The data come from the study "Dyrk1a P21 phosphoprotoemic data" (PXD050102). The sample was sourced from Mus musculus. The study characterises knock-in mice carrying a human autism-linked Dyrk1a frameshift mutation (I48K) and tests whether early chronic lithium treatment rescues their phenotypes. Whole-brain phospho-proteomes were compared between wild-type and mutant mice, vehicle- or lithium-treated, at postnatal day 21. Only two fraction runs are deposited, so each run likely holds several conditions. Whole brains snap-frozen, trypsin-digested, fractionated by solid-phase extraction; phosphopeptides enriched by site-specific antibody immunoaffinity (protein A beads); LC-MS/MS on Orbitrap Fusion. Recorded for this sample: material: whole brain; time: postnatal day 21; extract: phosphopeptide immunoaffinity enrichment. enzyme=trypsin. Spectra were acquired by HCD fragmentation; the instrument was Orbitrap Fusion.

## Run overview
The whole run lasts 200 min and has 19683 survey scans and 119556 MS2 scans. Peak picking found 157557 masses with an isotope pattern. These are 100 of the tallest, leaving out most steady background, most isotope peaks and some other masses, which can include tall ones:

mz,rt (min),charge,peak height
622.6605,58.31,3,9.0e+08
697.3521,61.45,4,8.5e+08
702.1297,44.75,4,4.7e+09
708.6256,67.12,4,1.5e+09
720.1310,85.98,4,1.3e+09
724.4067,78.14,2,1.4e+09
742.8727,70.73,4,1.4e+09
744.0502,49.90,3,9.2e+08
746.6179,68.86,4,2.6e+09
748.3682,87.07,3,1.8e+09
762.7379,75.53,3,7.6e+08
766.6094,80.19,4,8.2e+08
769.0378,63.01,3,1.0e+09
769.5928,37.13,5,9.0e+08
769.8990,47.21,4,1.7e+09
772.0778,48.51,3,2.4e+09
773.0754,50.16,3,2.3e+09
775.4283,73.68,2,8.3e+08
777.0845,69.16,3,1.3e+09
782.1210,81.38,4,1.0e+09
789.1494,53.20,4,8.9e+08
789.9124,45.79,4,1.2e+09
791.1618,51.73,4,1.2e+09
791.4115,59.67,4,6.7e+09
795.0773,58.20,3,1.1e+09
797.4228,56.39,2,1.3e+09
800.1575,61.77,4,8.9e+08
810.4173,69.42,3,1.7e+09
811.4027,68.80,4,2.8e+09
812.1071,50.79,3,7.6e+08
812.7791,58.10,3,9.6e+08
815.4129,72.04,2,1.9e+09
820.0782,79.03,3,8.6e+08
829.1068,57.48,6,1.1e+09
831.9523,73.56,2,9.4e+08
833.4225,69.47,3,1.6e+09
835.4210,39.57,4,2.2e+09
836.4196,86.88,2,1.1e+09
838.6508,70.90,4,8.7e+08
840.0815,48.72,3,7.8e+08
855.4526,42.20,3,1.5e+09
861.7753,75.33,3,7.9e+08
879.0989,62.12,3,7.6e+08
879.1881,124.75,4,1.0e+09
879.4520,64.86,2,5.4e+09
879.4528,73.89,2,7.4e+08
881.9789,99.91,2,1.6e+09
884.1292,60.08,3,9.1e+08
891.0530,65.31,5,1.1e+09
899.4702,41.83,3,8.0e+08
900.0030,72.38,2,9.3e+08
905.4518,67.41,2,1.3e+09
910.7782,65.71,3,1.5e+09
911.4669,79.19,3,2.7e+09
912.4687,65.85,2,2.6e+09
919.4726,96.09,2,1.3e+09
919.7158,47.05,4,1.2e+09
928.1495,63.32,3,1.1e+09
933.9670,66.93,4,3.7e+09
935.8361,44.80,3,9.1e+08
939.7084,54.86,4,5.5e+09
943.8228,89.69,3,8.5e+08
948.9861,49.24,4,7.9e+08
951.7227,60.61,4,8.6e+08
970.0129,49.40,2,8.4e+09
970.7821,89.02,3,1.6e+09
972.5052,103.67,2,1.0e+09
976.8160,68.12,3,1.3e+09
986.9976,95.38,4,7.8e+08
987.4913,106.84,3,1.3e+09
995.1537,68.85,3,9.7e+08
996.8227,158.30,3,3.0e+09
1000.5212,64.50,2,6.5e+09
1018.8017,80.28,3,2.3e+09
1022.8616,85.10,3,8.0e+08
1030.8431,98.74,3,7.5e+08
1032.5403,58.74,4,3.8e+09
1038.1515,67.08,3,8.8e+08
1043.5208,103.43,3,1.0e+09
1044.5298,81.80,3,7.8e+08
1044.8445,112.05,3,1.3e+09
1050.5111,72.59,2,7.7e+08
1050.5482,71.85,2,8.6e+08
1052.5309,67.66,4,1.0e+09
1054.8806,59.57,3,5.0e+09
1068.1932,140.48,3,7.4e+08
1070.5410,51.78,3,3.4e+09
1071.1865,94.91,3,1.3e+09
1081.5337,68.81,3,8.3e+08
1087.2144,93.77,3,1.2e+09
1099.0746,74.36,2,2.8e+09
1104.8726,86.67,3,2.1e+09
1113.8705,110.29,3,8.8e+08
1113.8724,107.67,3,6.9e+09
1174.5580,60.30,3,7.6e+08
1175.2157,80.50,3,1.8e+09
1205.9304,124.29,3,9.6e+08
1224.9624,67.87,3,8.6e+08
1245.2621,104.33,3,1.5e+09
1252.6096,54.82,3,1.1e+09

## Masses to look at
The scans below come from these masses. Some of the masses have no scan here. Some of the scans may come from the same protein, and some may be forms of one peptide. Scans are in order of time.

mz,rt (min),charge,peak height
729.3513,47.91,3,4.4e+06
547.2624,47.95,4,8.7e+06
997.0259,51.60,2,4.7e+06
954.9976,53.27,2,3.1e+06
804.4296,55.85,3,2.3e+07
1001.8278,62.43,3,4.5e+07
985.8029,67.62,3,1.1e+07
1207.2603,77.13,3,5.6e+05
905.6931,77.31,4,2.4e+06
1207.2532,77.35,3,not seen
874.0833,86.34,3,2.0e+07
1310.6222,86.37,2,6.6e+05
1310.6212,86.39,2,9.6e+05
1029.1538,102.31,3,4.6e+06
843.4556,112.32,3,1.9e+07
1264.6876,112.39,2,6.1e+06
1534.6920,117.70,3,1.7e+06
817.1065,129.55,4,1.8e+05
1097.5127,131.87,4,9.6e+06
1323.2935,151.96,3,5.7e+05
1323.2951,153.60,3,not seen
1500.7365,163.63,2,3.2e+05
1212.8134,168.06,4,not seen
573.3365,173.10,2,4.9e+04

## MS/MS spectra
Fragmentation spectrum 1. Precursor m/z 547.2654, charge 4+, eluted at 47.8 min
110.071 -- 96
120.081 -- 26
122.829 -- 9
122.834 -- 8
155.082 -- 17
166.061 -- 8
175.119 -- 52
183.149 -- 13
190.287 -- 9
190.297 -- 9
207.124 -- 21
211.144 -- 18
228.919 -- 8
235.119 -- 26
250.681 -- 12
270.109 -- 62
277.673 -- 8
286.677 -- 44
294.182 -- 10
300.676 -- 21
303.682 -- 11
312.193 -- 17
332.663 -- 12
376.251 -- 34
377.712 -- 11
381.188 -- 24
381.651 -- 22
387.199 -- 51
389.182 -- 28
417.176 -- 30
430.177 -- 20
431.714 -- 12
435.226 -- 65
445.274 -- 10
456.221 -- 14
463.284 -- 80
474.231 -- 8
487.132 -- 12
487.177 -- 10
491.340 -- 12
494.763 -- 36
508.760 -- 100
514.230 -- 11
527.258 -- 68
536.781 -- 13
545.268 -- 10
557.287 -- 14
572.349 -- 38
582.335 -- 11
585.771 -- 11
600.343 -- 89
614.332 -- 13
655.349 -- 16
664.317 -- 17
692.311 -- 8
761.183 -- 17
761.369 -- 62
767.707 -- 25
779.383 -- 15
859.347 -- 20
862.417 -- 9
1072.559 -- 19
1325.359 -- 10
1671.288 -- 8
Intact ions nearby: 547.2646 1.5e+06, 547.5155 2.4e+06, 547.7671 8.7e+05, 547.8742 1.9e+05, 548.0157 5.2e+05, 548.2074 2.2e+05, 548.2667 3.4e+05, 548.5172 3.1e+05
Suggested sequence: [TMTpro]-ASHPGDFPLTPHAS[Phospho]PDR
Confidence: 0.99
Labelled peaks: 110.071 is Imm-H, 120.081 is Imm-F, 155.082 is int PG, 175.119 is y_1+, 183.149 is int PL-CO, 207.124 is int HP-CO, 211.144 is int PL, 235.119 is int HP, 270.109 is int PGD, 294.182 is int PLT-H2O, 300.676 is b_3++, 312.193 is int PLT, 332.663 is y_6-H3PO4++, 376.251 is b_1+, 377.712 is b_5++, 381.188 is y_7-H3PO4++, 381.651 is y_6++, 387.199 is y_3+, 417.176 is int PGDF, 430.177 is y_7++, 431.714 is y_8-H3PO4++, 435.226 is b_6++, 445.274 is b_2-H2O+, 456.221 is y_4-H3PO4+, 463.284 is b_2+, 508.760 is b_7++, 514.230 is int PGDFP, 527.258 is y_5-H3PO4+, 536.781 is y_10-H3PO4++, 557.287 is b_8++, 572.349 is a_3+, 582.335 is b_3-H2O+, 585.771 is y_10++, 600.343 is b_3+, 655.349 is b_10-H2O++, 664.317 is y_6-H3PO4+, 761.369 is y_7-H3PO4+, 859.347 is y_7+, 862.417 is y_8-H3PO4+, 1072.559 is y_10-H3PO4+

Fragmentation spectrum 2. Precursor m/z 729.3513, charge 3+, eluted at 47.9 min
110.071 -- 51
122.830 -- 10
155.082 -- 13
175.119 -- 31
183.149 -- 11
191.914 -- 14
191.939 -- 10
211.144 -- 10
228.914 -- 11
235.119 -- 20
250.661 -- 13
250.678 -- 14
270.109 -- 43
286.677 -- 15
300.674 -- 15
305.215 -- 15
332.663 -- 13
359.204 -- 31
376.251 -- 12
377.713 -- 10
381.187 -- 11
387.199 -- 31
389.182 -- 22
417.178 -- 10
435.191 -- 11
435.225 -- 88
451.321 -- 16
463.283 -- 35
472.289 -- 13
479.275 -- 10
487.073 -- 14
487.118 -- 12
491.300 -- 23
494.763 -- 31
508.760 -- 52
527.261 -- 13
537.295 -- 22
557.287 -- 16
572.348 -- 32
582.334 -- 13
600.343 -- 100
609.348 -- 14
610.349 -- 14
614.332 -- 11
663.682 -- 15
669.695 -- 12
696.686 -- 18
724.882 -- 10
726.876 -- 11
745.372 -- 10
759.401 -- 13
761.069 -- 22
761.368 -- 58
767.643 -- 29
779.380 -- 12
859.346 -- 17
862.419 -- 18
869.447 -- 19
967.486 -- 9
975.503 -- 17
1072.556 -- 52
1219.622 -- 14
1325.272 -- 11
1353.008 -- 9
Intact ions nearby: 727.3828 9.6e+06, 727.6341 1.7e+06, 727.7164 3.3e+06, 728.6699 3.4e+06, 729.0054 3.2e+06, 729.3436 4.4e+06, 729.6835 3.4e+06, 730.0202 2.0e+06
The same neutral mass as scan 1, at another charge and at about the same time. Shared peaks include that scan's b_3++, b_5++, b_6++, b_7++, b_8++, y_1+, y_3+ and y_7+.
Suggested sequence: [TMTpro]-ASHPGDFPLTPHAS[Phospho]PDR
Confidence: 0.99
Labelled peaks: 110.071 is Imm-H, 155.082 is int PG, 175.119 is y_1+, 183.149 is int PL-CO, 211.144 is int PL, 235.119 is int HP, 270.109 is int PGD, 300.674 is b_3++, 305.215 is whole tag, 332.663 is y_6-H3PO4++, 376.251 is b_1+, 377.713 is b_5++, 381.187 is y_7-H3PO4++, 387.199 is y_3+, 417.178 is int PGDF, 435.225 is b_6++, 463.283 is b_2+, 508.760 is b_7++, 527.261 is y_5-H3PO4+, 557.287 is b_8++, 572.348 is a_3+, 582.334 is b_3-H2O+, 600.343 is b_3+, 696.686 is precursor-H3PO4+++, 761.368 is y_7-H3PO4+, 859.346 is y_7+, 862.419 is y_8-H3PO4+, 869.447 is b_6+, 975.503 is y_9-H3PO4+, 1072.556 is y_10-H3PO4+, 1219.622 is y_11-H3PO4+

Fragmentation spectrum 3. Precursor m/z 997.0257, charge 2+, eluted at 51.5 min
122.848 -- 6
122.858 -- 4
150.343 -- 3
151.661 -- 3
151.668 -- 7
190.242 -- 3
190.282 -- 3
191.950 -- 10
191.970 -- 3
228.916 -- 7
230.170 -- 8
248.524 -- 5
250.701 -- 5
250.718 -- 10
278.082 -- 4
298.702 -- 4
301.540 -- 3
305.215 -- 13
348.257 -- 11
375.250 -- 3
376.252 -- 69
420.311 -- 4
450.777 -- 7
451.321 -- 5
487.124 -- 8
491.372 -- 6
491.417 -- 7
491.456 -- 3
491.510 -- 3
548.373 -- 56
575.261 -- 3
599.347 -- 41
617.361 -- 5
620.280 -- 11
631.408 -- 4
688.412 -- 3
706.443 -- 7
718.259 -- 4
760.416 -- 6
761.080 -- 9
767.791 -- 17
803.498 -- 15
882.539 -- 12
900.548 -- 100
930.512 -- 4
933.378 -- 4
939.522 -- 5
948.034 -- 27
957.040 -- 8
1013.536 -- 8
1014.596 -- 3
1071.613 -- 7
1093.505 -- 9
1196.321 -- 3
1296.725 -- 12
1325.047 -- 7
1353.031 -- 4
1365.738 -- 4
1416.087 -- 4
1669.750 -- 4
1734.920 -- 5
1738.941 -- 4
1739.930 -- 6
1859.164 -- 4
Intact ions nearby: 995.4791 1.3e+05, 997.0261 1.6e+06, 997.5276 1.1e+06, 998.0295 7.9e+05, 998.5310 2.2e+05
Suggested sequence: [TMTpro]-APGS[Phospho]PGAGNPPGTPK[TMTpro]
Confidence: 0.99
Labelled peaks: 305.215 is whole tag, 348.257 is a_1+, 376.252 is b_1+, 451.321 is y_1+, 548.373 is y_2+, 599.347 is b_4-H3PO4+, 631.408 is y_3-H2O+, 706.443 is y_4+, 760.416 is y_14-H3PO4++, 803.498 is y_5+, 882.539 is y_6-H2O+, 900.548 is y_6+, 948.034 is precursor-H3PO4++, 1014.596 is y_7+, 1071.613 is y_8+, 1093.505 is b_9+, 1296.725 is y_11+, 1365.738 is y_12-H3PO4+

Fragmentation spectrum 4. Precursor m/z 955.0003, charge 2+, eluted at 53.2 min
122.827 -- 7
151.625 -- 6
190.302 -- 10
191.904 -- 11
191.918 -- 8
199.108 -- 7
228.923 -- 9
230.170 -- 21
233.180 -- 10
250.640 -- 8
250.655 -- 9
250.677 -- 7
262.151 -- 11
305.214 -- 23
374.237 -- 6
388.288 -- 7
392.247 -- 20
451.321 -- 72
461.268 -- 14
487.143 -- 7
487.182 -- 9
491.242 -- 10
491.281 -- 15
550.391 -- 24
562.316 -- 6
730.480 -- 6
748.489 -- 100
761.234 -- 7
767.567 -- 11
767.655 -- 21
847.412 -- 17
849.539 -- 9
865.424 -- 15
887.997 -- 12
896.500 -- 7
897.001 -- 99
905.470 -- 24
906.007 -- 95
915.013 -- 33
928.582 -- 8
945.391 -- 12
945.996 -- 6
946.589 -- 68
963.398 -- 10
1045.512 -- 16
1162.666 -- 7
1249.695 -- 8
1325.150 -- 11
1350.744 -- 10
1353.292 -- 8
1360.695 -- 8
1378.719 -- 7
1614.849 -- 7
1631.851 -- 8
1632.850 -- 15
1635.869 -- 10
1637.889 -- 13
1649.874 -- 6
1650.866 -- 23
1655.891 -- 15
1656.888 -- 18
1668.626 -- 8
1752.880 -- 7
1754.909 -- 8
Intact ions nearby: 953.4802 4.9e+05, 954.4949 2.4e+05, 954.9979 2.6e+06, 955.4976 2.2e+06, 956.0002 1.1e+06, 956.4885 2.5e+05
Suggested sequence: [TMTpro]-SS[Phospho]TSSEPTPTVK[TMTpro]
Confidence: 0.90
Labelled peaks: 199.108 is int PT, 305.214 is whole tag, 392.247 is b_1+, 451.321 is y_1+, 461.268 is b_2-H3PO4+, 550.391 is y_2+, 562.316 is b_3-H3PO4+, 730.480 is y_4-H2O+, 748.489 is y_4+, 849.539 is y_5+, 865.424 is b_6-H3PO4+, 906.007 is precursor-H3PO4++, 928.582 is y_6-H2O+, 945.391 is b_6-H2O+, 945.996 is precursor-H2O++, 946.589 is y_6+, 963.398 is b_6+, 1162.666 is y_8+, 1249.695 is y_9+, 1350.744 is y_10+, 1360.695 is b_11-H3PO4+

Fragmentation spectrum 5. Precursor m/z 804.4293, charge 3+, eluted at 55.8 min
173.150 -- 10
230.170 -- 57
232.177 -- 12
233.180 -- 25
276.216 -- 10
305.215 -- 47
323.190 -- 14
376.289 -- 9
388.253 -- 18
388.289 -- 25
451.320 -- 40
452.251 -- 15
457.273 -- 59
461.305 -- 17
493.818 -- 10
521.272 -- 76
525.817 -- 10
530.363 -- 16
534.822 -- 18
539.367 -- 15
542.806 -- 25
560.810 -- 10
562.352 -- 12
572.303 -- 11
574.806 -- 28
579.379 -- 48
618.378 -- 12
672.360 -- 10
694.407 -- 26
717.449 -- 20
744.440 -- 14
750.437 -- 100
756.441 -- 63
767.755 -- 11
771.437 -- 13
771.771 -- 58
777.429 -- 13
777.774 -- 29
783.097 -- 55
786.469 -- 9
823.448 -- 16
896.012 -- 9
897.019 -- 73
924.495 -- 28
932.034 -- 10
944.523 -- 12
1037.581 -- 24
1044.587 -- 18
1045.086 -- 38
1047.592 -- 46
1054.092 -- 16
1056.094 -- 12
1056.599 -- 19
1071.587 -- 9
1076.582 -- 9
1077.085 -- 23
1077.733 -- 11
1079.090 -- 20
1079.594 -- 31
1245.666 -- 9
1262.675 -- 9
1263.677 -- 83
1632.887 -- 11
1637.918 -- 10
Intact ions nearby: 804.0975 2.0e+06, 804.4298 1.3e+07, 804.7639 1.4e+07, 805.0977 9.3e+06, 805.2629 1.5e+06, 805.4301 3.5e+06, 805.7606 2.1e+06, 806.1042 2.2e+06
Suggested sequence: [TMTpro]-M[Oxidation]S[Phospho]PK[TMTpro]PELTEDQK[TMTpro]
Confidence: 0.99
Labelled peaks: 305.215 is whole tag, 451.320 is y_1+, 452.251 is b_1+, 521.272 is b_2-H3PO4+, 525.817 is b_4-H3PO4++, 562.352 is y_2-NH3+, 574.806 is b_4++, 579.379 is y_2+, 694.407 is y_3+, 771.771 is precursor-H3PO4+++, 783.097 is precursor-CH4SO+++, 823.448 is y_4+, 897.019 is y_10++, 924.495 is y_5+, 1037.581 is y_6+, 1245.666 is b_5+, 1263.677 is y_8+

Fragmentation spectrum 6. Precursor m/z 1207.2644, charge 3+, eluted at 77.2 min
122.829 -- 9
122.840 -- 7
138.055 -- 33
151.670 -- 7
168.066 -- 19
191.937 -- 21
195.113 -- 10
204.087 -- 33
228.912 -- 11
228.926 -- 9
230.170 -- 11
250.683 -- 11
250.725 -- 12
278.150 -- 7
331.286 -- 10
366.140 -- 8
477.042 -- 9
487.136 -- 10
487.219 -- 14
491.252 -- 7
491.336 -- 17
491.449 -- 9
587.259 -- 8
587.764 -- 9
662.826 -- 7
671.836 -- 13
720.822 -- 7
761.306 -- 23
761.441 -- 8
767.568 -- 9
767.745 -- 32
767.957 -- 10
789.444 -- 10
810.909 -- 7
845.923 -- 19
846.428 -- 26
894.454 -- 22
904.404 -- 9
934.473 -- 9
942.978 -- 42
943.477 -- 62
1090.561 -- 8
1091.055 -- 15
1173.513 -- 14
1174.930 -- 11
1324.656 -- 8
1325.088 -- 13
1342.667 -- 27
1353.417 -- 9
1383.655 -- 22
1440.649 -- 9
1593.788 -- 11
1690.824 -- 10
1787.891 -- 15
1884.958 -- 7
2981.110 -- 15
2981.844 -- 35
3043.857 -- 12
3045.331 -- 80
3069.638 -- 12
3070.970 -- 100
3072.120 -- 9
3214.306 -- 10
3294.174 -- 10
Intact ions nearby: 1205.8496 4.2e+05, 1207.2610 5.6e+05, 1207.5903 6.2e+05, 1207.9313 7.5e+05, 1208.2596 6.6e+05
Suggested sequence: [TMTpro]-RTSLDS[Phospho]GHSDPPTPPPPLPLPGDEGGSPASGSR
Confidence: 0.30
Other possibilities: [TMTpro]-RTS[Phospho]LDSGHSDPPTPPPPLPLPGDEGGSPASGSR [0.20]; [TMTpro]-RTSLDSGHS[Phospho]DPPTPPPPLPLPGDEGGSPASGSR [0.20]; [TMTpro]-RT[Phospho]SLDSGHSDPPTPPPPLPLPGDEGGSPASGSR [0.15]
Positional isomers that this scan does not fully resolve.
Labelled peaks, taking the likeliest candidate: 587.259 is y_13++, 587.764 is y_13++ iso1, 671.836 is b_10-H3PO4++, 720.822 is b_10++, 845.923 is y_18++, 846.428 is y_18++ iso1, 894.454 is y_19++, 904.404 is y_10+, 934.473 is y_20-NH3++, 942.978 is y_20++, 943.477 is y_20++ iso1, 1090.561 is y_23++, 1091.055 is y_23++ iso1, 1173.513 is y_13+, 1342.667 is b_10-H3PO4+, 1383.655 is y_15+, 1440.649 is b_10+, 1593.788 is y_17+, 1690.824 is y_18+, 1787.891 is y_19+, 1884.958 is y_20+

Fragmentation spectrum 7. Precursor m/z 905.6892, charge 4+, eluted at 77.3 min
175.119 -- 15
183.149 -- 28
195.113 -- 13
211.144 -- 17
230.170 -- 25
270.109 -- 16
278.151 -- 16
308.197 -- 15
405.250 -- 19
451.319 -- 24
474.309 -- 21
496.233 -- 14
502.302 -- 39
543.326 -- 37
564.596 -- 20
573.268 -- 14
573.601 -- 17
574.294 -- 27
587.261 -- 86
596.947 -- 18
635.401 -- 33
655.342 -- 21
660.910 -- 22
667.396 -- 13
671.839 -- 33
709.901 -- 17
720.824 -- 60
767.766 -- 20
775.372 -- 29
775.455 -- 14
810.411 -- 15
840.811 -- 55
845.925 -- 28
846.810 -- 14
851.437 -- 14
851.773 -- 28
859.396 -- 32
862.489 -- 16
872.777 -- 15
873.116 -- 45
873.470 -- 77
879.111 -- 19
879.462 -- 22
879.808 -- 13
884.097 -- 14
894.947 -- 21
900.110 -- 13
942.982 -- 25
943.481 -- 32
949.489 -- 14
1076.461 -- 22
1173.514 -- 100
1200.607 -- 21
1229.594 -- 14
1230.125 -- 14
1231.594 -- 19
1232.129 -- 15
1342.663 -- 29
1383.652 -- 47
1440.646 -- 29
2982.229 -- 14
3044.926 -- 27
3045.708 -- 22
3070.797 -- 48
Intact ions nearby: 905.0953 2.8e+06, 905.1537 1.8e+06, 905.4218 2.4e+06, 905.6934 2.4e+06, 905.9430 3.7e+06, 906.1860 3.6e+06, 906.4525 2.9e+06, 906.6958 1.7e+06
Suggested sequence: [TMTpro]-RTSLDS[Phospho]GHSDPPTPPPPLPLPGDEGGSPASGSR
Confidence: 0.50
Other possibilities: [TMTpro]-RTS[Phospho]LDSGHSDPPTPPPPLPLPGDEGGSPASGSR [0.20]; [TMTpro]-RT[Phospho]SLDSGHSDPPTPPPPLPLPGDEGGSPASGSR [0.10]; [TMTpro]-RTSLDSGHS[Phospho]DPPTPPPPLPLPGDEGGSPASGSR [0.10]
Positional isomers that this scan does not fully resolve.
Labelled peaks, taking the likeliest candidate: 175.119 is y_1+, 270.109 is int PGD, 308.197 is int PPL, 405.250 is int PPPL, 502.302 is int PPPPL, 574.294 is y_6+, 587.261 is y_13++, 671.839 is b_10-H3PO4++, 720.824 is b_10++, 775.372 is y_9+, 845.925 is y_18++, 859.396 is b_13-H2O++, 942.982 is y_20++, 943.481 is y_20++ iso1, 1076.461 is y_12+, 1173.514 is y_13+, 1342.663 is b_10-H3PO4+, 1383.652 is y_15+, 1440.646 is b_10+

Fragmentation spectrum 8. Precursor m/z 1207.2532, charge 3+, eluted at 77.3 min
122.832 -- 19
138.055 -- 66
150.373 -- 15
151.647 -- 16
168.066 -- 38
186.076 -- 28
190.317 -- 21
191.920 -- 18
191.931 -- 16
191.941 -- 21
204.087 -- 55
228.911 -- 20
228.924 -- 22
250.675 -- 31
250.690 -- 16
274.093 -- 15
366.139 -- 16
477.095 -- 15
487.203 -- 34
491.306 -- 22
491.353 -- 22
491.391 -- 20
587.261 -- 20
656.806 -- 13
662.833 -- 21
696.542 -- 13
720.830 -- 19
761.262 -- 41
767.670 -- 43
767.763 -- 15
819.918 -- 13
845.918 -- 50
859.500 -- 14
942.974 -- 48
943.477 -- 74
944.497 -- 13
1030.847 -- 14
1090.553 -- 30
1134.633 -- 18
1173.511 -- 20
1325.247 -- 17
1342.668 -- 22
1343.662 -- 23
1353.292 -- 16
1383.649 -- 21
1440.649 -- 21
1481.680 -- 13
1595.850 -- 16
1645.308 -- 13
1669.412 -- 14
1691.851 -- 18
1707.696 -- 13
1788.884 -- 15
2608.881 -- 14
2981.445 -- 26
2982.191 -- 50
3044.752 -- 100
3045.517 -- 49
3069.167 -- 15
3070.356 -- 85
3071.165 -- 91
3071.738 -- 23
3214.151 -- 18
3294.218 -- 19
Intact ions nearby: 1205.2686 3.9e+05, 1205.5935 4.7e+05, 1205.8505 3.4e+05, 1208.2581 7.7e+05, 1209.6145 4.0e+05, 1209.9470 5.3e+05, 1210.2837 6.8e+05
Suggested sequence: [TMTpro]-RTS[Phospho]LDSGHSDPPTPPPPLPLPGDEGGSPASGSR
Confidence: 0.25
Other possibilities: [TMTpro]-RT[Phospho]SLDSGHSDPPTPPPPLPLPGDEGGSPASGSR [0.25]; [TMTpro]-RTSLDS[Phospho]GHSDPPTPPPPLPLPGDEGGSPASGSR [0.05]
Positional isomers that this scan does not fully resolve.
Labelled peaks, taking the likeliest candidate: 587.261 is y_13++, 720.830 is b_10++, 845.918 is y_18++, 859.500 is b_5-H3PO4+, 942.974 is y_20++, 943.477 is y_20++ iso1, 1090.553 is y_23++, 1173.511 is y_13+, 1342.668 is b_10-H3PO4+, 1343.662 is b_10-H3PO4+ iso1, 1383.649 is y_15+, 1440.649 is b_10+, 3045.517 is b_28-H3PO4+

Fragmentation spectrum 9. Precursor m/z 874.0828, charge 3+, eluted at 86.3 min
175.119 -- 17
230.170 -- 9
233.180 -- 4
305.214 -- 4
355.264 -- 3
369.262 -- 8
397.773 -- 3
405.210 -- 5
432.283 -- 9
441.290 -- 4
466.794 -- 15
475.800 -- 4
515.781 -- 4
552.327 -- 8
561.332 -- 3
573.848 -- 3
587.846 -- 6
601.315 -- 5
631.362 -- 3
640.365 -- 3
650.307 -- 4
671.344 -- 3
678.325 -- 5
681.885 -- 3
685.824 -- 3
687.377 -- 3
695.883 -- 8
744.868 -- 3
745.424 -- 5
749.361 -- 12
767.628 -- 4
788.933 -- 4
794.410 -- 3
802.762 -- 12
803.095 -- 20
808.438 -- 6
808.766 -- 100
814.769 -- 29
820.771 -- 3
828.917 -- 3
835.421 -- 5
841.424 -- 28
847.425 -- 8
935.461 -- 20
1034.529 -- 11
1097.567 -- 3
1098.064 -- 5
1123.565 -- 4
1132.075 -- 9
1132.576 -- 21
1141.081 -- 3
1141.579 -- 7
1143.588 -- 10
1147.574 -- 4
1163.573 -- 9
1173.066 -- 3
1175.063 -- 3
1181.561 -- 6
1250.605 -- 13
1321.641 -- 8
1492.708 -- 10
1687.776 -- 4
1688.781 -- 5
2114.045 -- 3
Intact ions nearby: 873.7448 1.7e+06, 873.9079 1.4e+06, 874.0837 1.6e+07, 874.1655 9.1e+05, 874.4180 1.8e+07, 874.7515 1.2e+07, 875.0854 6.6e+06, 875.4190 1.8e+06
Suggested sequence: [TMTpro]-K[TMTpro]GS[Phospho]S[Phospho]GNASEVSVAC[Carbamidomethyl]LTER
Confidence: 0.99
Labelled peaks: 175.119 is y_1+, 305.214 is whole tag, 369.262 is b_1++, 397.773 is b_2++, 405.210 is y_3+, 432.283 is b_3-H3PO4++, 515.781 is b_4-H3PO4++, 601.315 is b_6-H3PO4++, 650.307 is b_6++, 678.325 is y_5+, 685.824 is b_7++, 744.868 is b_9-H3PO4++, 749.361 is y_6+, 794.410 is b_10-H3PO4++, 841.424 is precursor-H3PO4+++, 935.461 is y_8+, 1034.529 is y_9+, 1163.573 is y_10+, 1250.605 is y_11+, 1321.641 is y_12+, 1492.708 is y_14+

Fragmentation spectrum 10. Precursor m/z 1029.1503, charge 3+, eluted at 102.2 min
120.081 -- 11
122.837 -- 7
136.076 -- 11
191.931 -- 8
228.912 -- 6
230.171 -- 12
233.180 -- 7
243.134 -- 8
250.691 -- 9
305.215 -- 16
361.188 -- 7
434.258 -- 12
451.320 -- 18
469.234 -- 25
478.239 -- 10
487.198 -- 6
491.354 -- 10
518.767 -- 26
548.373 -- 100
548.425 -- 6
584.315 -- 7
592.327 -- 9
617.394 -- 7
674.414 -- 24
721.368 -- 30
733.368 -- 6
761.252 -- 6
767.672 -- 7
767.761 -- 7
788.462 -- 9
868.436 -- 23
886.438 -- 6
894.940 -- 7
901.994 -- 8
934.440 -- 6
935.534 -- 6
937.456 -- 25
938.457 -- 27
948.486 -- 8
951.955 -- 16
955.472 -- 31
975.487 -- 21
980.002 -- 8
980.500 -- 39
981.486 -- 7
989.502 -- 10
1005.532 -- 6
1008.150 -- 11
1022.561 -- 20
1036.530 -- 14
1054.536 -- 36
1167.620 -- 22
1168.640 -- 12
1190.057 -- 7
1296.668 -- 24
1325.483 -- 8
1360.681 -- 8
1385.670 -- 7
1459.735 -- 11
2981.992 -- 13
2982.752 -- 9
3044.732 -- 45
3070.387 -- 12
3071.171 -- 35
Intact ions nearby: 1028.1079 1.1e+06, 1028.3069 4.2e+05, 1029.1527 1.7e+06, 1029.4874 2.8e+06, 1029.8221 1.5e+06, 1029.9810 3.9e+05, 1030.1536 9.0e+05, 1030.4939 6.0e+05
Suggested sequence: [TMTpro]-NS[Phospho]SQQEDSSRESPTLEDEETK[TMTpro] with an M+1 precursor
Confidence: 0.20
Other possibilities: [TMTpro]-NSS[Phospho]QQEDSSRESPTLEDEETK[TMTpro] with an M+1 precursor [0.20]
Positional isomers that this scan does not fully resolve.
Labelled peaks, taking the likeliest candidate: 305.215 is whole tag, 451.320 is y_1+, 518.767 is y_6-H2O++, 584.315 is y_7++, 1036.530 is y_6-H2O+, 1054.536 is y_6+, 1167.620 is y_7+

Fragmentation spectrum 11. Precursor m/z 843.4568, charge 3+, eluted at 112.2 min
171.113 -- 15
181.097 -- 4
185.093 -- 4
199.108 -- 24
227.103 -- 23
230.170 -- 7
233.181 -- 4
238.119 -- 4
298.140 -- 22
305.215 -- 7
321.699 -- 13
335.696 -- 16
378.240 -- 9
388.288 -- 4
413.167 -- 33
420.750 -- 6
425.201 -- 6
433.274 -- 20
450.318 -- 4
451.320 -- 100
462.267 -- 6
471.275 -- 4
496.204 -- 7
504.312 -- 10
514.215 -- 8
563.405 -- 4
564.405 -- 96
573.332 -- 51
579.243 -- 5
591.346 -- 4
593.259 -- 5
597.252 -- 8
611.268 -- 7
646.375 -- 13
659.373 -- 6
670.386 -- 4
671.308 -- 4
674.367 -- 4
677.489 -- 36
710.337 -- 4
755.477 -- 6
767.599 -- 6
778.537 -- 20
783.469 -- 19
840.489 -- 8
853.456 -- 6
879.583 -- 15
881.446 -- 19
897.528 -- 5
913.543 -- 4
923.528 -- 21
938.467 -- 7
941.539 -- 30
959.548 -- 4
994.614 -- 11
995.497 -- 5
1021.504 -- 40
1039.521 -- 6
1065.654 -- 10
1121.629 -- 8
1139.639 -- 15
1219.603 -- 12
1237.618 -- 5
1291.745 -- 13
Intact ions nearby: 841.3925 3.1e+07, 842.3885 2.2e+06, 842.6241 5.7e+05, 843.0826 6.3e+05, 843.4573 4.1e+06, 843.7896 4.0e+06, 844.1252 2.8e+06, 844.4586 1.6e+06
Suggested sequence: [TMTpro]-QAS[Phospho]PLGTPTPEADTTLLK[TMTpro]
Confidence: 0.99
Labelled peaks: 171.113 is int LG, 181.097 is int TP-H2O, 199.108 is int TP, 227.103 is int PE, 298.140 is int PEA, 305.215 is whole tag, 413.167 is int PEAD, 425.201 is int PTPE, 433.274 is b_1+, 451.320 is y_1+, 504.312 is b_2+, 514.215 is int PEADT, 564.405 is y_2+, 573.332 is b_3-H3PO4+, 611.268 is int PTPEAD, 646.375 is y_9++, 670.386 is b_4-H3PO4+, 671.308 is b_3+, 677.489 is y_3+, 778.537 is y_4+, 783.469 is b_5-H3PO4+, 840.489 is b_6-H3PO4+, 853.456 is a_5+, 879.583 is y_5+, 881.446 is b_5+, 938.467 is b_6+, 941.539 is b_7-H3PO4+, 994.614 is y_6+, 1021.504 is b_7-H2O+, 1039.521 is b_7+, 1065.654 is y_7+, 1139.639 is b_9-H3PO4+, 1219.603 is b_9-H2O+, 1237.618 is b_9+, 1291.745 is y_9+

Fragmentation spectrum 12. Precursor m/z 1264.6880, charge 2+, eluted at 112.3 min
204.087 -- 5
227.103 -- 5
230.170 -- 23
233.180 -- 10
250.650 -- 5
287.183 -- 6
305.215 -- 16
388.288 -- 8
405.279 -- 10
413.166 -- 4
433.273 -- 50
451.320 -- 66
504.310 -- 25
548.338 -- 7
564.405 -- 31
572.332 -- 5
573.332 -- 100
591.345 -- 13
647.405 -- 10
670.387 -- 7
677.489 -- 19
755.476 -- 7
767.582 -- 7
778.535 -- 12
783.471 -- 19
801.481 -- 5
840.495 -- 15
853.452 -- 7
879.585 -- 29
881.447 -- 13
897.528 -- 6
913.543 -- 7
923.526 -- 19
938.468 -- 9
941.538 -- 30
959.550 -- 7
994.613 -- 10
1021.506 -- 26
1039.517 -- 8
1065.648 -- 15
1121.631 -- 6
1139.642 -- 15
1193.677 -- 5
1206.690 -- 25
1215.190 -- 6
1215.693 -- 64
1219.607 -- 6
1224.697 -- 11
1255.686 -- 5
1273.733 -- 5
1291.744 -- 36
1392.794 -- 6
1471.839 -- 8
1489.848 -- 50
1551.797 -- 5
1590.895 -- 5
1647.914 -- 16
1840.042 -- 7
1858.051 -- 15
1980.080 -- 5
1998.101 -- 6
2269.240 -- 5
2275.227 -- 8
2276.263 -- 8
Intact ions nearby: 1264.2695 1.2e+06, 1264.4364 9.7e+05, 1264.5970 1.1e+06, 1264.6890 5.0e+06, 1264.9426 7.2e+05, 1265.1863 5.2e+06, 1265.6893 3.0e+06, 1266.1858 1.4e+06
Same neutral mass as scan 11, in a different charge state and at about the same time. Shared peaks include scan 11's y_1+, y_2+, y_3+, y_4+, y_5+, y_6+, y_7+ and y_9+.
Suggested sequence: [TMTpro]-QAS[Phospho]PLGTPTPEADTTLLK[TMTpro]
Confidence: 0.99
Labelled peaks: 227.103 is int PE, 305.215 is whole tag, 405.279 is a_1+, 413.166 is int PEAD, 433.273 is b_1+, 451.320 is y_1+, 504.310 is b_2+, 564.405 is y_2+, 573.332 is b_3-H3PO4+, 670.387 is b_4-H3PO4+, 677.489 is y_3+, 778.535 is y_4+, 783.471 is b_5-H3PO4+, 840.495 is b_6-H3PO4+, 853.452 is a_5+, 879.585 is y_5+, 881.447 is b_5+, 938.468 is b_6+, 941.538 is b_7-H3PO4+, 994.613 is y_6+, 1021.506 is b_7-H2O+, 1039.517 is b_7+, 1065.648 is y_7+, 1139.642 is b_9-H3PO4+, 1215.693 is precursor-H3PO4++, 1219.607 is b_9-H2O+, 1255.686 is precursor-H2O++, 1273.733 is y_9-H2O+, 1291.744 is y_9+, 1392.794 is y_10+, 1471.839 is y_11-H2O+, 1489.848 is y_11+, 1551.797 is b_13-H3PO4+, 1590.895 is y_12+, 1647.914 is y_13+, 1840.042 is y_15-H2O+, 1858.051 is y_15+, 1980.080 is b_17-H3PO4+, 1998.101 is y_17-H3PO4+

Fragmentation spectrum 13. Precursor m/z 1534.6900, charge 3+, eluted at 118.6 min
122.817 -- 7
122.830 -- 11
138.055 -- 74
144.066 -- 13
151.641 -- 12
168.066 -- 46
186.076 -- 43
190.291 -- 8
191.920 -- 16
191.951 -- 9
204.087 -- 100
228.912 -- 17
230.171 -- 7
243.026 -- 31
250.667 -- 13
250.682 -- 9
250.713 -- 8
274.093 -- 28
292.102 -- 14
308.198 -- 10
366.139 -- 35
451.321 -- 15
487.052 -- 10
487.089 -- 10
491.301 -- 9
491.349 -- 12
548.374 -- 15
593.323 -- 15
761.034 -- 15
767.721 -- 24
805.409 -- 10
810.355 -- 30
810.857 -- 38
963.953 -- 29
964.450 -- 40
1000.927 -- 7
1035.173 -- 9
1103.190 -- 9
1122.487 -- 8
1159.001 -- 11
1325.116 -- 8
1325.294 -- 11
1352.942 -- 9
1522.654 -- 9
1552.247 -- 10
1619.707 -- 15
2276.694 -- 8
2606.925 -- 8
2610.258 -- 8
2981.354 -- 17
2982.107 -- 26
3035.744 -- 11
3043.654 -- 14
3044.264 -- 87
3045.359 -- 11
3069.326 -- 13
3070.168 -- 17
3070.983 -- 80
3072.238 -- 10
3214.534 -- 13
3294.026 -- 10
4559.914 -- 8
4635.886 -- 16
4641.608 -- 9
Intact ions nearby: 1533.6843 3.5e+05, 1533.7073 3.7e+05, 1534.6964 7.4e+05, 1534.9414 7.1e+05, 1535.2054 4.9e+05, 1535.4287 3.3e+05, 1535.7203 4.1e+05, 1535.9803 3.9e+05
Suggested sequence: no peptide assigned

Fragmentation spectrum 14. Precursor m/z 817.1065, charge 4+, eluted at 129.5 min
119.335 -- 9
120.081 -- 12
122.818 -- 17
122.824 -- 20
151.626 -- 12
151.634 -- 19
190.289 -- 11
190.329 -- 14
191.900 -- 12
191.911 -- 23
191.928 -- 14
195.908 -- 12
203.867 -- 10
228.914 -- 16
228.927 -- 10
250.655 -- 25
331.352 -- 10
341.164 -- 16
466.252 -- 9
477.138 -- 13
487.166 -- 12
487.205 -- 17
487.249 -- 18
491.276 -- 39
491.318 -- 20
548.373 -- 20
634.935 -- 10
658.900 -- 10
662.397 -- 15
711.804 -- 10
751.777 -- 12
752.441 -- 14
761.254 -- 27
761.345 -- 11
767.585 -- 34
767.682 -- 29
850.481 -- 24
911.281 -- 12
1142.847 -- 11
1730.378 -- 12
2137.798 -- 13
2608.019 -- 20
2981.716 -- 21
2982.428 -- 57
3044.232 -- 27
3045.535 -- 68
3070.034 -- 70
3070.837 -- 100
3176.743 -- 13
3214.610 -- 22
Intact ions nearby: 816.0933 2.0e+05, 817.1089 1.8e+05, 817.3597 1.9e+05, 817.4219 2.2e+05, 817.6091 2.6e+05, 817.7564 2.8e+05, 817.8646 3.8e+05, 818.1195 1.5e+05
Suggested sequence: unknown

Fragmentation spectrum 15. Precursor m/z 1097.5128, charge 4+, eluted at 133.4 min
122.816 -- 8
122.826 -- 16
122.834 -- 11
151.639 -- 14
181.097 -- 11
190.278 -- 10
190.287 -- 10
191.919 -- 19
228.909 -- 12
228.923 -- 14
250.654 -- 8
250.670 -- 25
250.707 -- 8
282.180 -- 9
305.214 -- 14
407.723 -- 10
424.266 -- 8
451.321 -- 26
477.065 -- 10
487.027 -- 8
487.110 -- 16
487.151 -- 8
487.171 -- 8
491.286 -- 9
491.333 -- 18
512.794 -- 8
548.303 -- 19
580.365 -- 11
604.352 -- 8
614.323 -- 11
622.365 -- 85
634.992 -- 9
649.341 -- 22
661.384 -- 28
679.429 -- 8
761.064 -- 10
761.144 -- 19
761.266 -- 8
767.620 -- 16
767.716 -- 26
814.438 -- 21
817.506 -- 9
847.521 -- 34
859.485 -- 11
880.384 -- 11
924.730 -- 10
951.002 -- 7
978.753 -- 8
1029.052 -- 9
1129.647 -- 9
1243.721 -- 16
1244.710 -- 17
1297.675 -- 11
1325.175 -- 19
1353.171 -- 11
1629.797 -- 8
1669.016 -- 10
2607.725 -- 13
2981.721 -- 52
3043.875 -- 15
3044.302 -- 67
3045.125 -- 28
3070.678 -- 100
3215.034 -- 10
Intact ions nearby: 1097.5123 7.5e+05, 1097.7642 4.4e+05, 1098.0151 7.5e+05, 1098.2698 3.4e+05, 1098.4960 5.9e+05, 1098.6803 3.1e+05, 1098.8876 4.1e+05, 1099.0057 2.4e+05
Suggested sequence: none found

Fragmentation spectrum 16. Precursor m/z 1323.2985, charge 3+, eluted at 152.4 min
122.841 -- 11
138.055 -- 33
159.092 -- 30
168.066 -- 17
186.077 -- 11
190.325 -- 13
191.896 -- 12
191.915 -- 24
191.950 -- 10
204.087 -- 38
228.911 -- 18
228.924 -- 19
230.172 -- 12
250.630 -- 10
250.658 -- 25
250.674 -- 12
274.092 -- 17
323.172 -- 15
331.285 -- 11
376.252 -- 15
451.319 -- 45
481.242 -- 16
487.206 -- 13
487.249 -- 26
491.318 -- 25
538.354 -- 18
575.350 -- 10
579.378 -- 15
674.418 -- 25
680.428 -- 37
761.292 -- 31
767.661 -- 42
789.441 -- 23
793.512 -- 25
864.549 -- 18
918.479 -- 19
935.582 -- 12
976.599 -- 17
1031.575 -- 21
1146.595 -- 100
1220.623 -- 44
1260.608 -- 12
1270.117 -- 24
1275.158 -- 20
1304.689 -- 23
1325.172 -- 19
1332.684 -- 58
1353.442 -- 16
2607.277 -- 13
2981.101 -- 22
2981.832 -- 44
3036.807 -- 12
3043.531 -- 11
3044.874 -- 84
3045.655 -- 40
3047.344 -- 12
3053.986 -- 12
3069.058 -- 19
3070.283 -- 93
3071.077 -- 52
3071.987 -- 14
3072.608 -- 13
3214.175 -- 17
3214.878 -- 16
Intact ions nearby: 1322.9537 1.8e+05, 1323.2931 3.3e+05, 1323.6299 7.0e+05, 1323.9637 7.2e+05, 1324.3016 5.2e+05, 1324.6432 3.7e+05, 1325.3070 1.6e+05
Suggested sequence: [TMTpro]-AQAVDELDWPPQAS[Phospho]PSGSSDSLGS[Phospho]GEAALTQK[TMTpro]
Confidence: 0.25
Other possibilities: [TMTpro]-AQAVDELDWPPQAS[Phospho]PSGSSDS[Phospho]LGSGEAALTQK[TMTpro] [0.10]; [TMTpro]-AQAVDELDWPPQAS[Phospho]PSGSS[Phospho]DSLGSGEAALTQK[TMTpro] [0.05]; [TMTpro]-AQAVDELDWPPQAS[Phospho]PSGS[Phospho]SDSLGSGEAALTQK[TMTpro] [0.05]
Positional isomers that this scan does not fully resolve.
Labelled peaks, taking the likeliest candidate: 159.092 is Imm-W, 323.172 is int PPQ, 376.252 is b_1+, 451.319 is y_1+, 575.350 is b_3+, 579.378 is y_2+, 674.418 is b_4+, 680.428 is y_3+, 789.441 is b_5+, 793.512 is y_4+, 864.549 is y_5+, 918.479 is b_6+, 935.582 is y_6+, 1031.575 is b_7+, 1146.595 is b_8+, 1304.689 is a_9+, 1332.684 is b_9+

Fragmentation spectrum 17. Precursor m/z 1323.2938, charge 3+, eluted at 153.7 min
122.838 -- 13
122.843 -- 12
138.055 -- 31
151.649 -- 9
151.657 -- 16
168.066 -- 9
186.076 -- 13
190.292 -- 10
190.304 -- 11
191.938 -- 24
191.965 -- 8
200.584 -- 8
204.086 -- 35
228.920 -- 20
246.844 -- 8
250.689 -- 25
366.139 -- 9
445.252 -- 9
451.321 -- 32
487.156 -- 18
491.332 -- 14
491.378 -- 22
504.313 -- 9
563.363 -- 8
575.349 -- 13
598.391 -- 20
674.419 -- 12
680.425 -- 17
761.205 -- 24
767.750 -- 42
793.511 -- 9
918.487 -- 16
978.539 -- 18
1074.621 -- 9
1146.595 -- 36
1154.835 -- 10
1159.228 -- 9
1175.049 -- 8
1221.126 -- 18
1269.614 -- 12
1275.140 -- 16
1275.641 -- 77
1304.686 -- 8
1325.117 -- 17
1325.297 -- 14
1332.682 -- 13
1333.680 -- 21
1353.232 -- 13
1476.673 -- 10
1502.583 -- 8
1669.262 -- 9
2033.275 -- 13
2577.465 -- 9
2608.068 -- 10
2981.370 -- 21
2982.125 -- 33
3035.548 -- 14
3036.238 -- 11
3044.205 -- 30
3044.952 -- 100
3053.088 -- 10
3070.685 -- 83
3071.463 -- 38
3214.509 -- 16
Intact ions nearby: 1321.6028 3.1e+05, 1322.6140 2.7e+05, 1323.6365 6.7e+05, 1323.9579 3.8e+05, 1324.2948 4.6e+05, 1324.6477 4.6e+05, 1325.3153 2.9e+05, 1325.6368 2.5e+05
Suggested sequence: [TMTpro]-AQAVDELDWPPQAS[Phospho]PSGSSDSLGS[Phospho]GEAALTQK[TMTpro]
Confidence: 0.20
Other possibilities: [TMTpro]-AQAVDELDWPPQAS[Phospho]PSGSSDS[Phospho]LGSGEAALTQK[TMTpro] [0.10]; [TMTpro]-AQAVDELDWPPQAS[Phospho]PSGS[Phospho]SDSLGSGEAALTQK[TMTpro] [0.10]; [TMTpro]-AQAVDELDWPPQAS[Phospho]PSGSS[Phospho]DSLGSGEAALTQK[TMTpro] [0.10]
Positional isomers that this scan does not fully resolve.
Labelled peaks, taking the likeliest candidate: 451.321 is y_1+, 504.313 is b_2+, 575.349 is b_3+, 674.419 is b_4+, 680.425 is y_3+, 793.511 is y_4+, 918.487 is b_6+, 1146.595 is b_8+, 1269.614 is y_23-H3PO4++, 1304.686 is a_9+, 1332.682 is b_9+

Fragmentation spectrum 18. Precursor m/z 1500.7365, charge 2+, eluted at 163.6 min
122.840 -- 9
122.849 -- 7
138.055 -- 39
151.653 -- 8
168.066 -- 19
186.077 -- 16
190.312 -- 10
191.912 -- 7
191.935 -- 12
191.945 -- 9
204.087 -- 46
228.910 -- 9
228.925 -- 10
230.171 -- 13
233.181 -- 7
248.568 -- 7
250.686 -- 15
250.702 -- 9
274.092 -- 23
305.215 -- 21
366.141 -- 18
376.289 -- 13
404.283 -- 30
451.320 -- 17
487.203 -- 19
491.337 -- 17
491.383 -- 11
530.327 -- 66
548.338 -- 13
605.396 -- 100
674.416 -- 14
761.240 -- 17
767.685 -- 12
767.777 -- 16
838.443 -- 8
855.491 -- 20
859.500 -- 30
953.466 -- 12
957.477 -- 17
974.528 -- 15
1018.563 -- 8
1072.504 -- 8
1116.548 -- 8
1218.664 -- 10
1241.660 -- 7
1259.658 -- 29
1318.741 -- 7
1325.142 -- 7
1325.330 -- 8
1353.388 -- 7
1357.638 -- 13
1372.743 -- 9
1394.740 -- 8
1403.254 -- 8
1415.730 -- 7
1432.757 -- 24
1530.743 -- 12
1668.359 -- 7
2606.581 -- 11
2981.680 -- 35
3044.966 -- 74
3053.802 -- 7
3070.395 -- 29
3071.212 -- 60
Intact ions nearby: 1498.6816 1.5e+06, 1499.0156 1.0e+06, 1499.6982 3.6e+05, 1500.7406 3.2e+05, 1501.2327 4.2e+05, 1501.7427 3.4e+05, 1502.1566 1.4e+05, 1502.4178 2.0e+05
Suggested sequence: [TMTpro]-VGS[Phospho]PLDYSLVDLPSTN[Deamidated]GQS[Phospho]PGK[TMTpro]
Confidence: 0.90
Labelled peaks: 305.215 is whole tag, 376.289 is a_1+, 404.283 is b_1+, 451.320 is y_1+, 530.327 is b_3-H3PO4+, 605.396 is y_3+, 674.416 is y_4-H3PO4+, 838.443 is b_5+, 855.491 is b_6-H3PO4+, 859.500 is y_6-H3PO4+, 953.466 is b_6+, 957.477 is y_6+, 974.528 is y_7-H3PO4+, 1018.563 is b_7-H3PO4+, 1072.504 is y_7+, 1116.548 is b_7+, 1218.664 is b_9-H3PO4+, 1259.658 is y_10-H3PO4+, 1357.638 is y_10+, 1372.743 is y_11-H3PO4+, 1415.730 is b_10+, 1432.757 is b_11-H3PO4+, 1530.743 is b_11+

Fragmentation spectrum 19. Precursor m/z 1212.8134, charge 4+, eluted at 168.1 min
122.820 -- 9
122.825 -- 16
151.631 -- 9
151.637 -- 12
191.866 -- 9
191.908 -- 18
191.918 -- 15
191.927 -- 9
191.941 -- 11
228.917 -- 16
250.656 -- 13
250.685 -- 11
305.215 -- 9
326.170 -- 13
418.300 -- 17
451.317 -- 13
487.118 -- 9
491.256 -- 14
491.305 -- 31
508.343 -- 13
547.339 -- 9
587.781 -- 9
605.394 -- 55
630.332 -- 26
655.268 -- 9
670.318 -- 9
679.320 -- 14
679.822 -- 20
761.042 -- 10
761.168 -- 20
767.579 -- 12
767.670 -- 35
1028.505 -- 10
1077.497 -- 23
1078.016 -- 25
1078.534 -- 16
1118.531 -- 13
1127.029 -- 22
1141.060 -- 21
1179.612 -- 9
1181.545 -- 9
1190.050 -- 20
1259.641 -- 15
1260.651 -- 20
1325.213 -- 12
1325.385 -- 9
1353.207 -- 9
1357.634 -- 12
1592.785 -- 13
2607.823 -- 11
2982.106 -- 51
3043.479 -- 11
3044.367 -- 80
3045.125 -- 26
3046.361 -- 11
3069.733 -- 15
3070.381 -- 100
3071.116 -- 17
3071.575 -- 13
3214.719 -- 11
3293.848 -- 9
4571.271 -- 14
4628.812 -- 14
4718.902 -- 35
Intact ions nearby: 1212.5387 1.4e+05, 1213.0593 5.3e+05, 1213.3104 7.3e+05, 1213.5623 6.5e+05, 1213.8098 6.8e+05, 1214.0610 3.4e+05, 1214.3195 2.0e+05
Suggested sequence: [TMTpro]-IES[Phospho]DEEEDFENK[TMTpro]VGS[Phospho]PLDYSLVDLPSTNGQS[Phospho]PGK[TMTpro]
Confidence: 0.35
Other possibilities: [TMTpro]-IES[Phospho]DEEEDFENK[TMTpro]VGS[Phospho]PLDYS[Phospho]LVDLPSTNGQSPGK[TMTpro] [0.25]; [TMTpro]-IES[Phospho]DEEEDFENK[TMTpro]VGS[Phospho]PLDY[Phospho]SLVDLPSTNGQSPGK[TMTpro] [0.10]
Positional isomers that this scan does not fully resolve.
Labelled peaks, taking the likeliest candidate: 305.215 is whole tag, 418.300 is b_1+, 451.317 is y_1+, 508.343 is y_2+, 547.339 is b_2+, 605.394 is y_3+, 670.318 is y_10-NH3++, 1028.505 is b_12-H3PO4++, 1077.497 is b_12++, 1118.531 is b_7-H3PO4+, 1127.029 is b_13++, 1190.050 is b_15-H3PO4++

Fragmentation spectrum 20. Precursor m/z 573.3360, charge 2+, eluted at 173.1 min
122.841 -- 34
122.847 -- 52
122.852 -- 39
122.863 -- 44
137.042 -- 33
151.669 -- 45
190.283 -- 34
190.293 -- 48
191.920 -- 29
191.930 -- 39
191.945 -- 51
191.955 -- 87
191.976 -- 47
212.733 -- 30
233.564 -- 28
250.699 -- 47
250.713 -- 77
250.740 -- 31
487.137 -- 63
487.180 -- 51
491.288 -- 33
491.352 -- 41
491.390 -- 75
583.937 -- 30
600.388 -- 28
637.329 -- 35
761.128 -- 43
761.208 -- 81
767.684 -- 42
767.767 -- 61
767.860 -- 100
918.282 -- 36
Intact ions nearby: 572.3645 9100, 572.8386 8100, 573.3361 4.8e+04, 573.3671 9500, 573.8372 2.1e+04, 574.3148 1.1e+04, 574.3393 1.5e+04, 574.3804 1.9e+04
Suggested sequence: unknown

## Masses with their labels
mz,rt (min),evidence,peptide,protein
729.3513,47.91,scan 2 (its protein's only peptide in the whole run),[TMTpro]-ASHPGDFPLTPHAS[Phospho]PDR,Sema6b (rests on one peptide)
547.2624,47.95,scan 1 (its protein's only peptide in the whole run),[TMTpro]-ASHPGDFPLTPHAS[Phospho]PDR,Sema6b (rests on one peptide)
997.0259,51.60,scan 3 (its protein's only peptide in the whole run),[TMTpro]-APGS[Phospho]PGAGNPPGTPK[TMTpro],Znf608 (rests on one peptide)
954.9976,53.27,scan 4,[TMTpro]-SS[Phospho]TSSEPTPTVK[TMTpro],Specc1l
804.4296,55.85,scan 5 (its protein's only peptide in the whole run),[TMTpro]-M[Oxidation]S[Phospho]PK[TMTpro]PELTEDQK[TMTpro],Cetn2 (rests on one peptide)
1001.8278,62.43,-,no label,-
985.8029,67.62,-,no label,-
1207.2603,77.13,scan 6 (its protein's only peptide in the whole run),[TMTpro]-RTSLDS[Phospho]GHSDPPTPPPPLPLPGDEGGSPASGSR (site uncertain),Jph4 (rests on one peptide)
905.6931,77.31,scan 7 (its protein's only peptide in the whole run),[TMTpro]-RTSLDS[Phospho]GHSDPPTPPPPLPLPGDEGGSPASGSR (site uncertain),Jph4 (rests on one peptide)
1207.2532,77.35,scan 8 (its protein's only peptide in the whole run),[TMTpro]-RTS[Phospho]LDSGHSDPPTPPPPLPLPGDEGGSPASGSR (only a guess),"Jph4, if the peptide is right (rests on one peptide)"
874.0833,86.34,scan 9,[TMTpro]-K[TMTpro]GS[Phospho]S[Phospho]GNASEVSVAC[Carbamidomethyl]LTER,Specc1l
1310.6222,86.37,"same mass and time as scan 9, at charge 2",[TMTpro]-K[TMTpro]GS[Phospho]S[Phospho]GNASEVSVAC[Carbamidomethyl]LTER,Specc1l
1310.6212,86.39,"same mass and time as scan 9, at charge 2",[TMTpro]-K[TMTpro]GS[Phospho]S[Phospho]GNASEVSVAC[Carbamidomethyl]LTER,Specc1l
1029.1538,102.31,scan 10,[TMTpro]-NS[Phospho]SQQEDSSRESPTLEDEETK[TMTpro] with an M+1 precursor (only a guess),"Rsf1, if the peptide is right"
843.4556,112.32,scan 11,[TMTpro]-QAS[Phospho]PLGTPTPEADTTLLK[TMTpro],Rem2
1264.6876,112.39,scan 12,[TMTpro]-QAS[Phospho]PLGTPTPEADTTLLK[TMTpro],Rem2
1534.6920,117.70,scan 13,no label,-
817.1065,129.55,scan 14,no label,-
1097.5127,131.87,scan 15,no label,-
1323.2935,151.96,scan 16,[TMTpro]-AQAVDELDWPPQAS[Phospho]PSGSSDSLGS[Phospho]GEAALTQK[TMTpro] (only a guess),"Rem2, if the peptide is right"
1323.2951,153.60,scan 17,[TMTpro]-AQAVDELDWPPQAS[Phospho]PSGSSDSLGS[Phospho]GEAALTQK[TMTpro] (only a guess),"Rem2, if the peptide is right"
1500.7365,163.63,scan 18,[TMTpro]-VGS[Phospho]PLDYSLVDLPSTN[Deamidated]GQS[Phospho]PGK[TMTpro],Rsf1
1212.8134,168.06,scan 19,[TMTpro]-IES[Phospho]DEEEDFENK[TMTpro]VGS[Phospho]PLDYSLVDLPSTNGQS[Phospho]PGK[TMTpro] (only a guess),"Rsf1, if the peptide is right"
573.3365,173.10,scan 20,no label,-

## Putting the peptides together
- Scans 4 and 9: 2 peptides of Cytospin-A (Specc1l, Q2KN98). These scans cover residues 383-400 and 832-843 of its 1118 residues.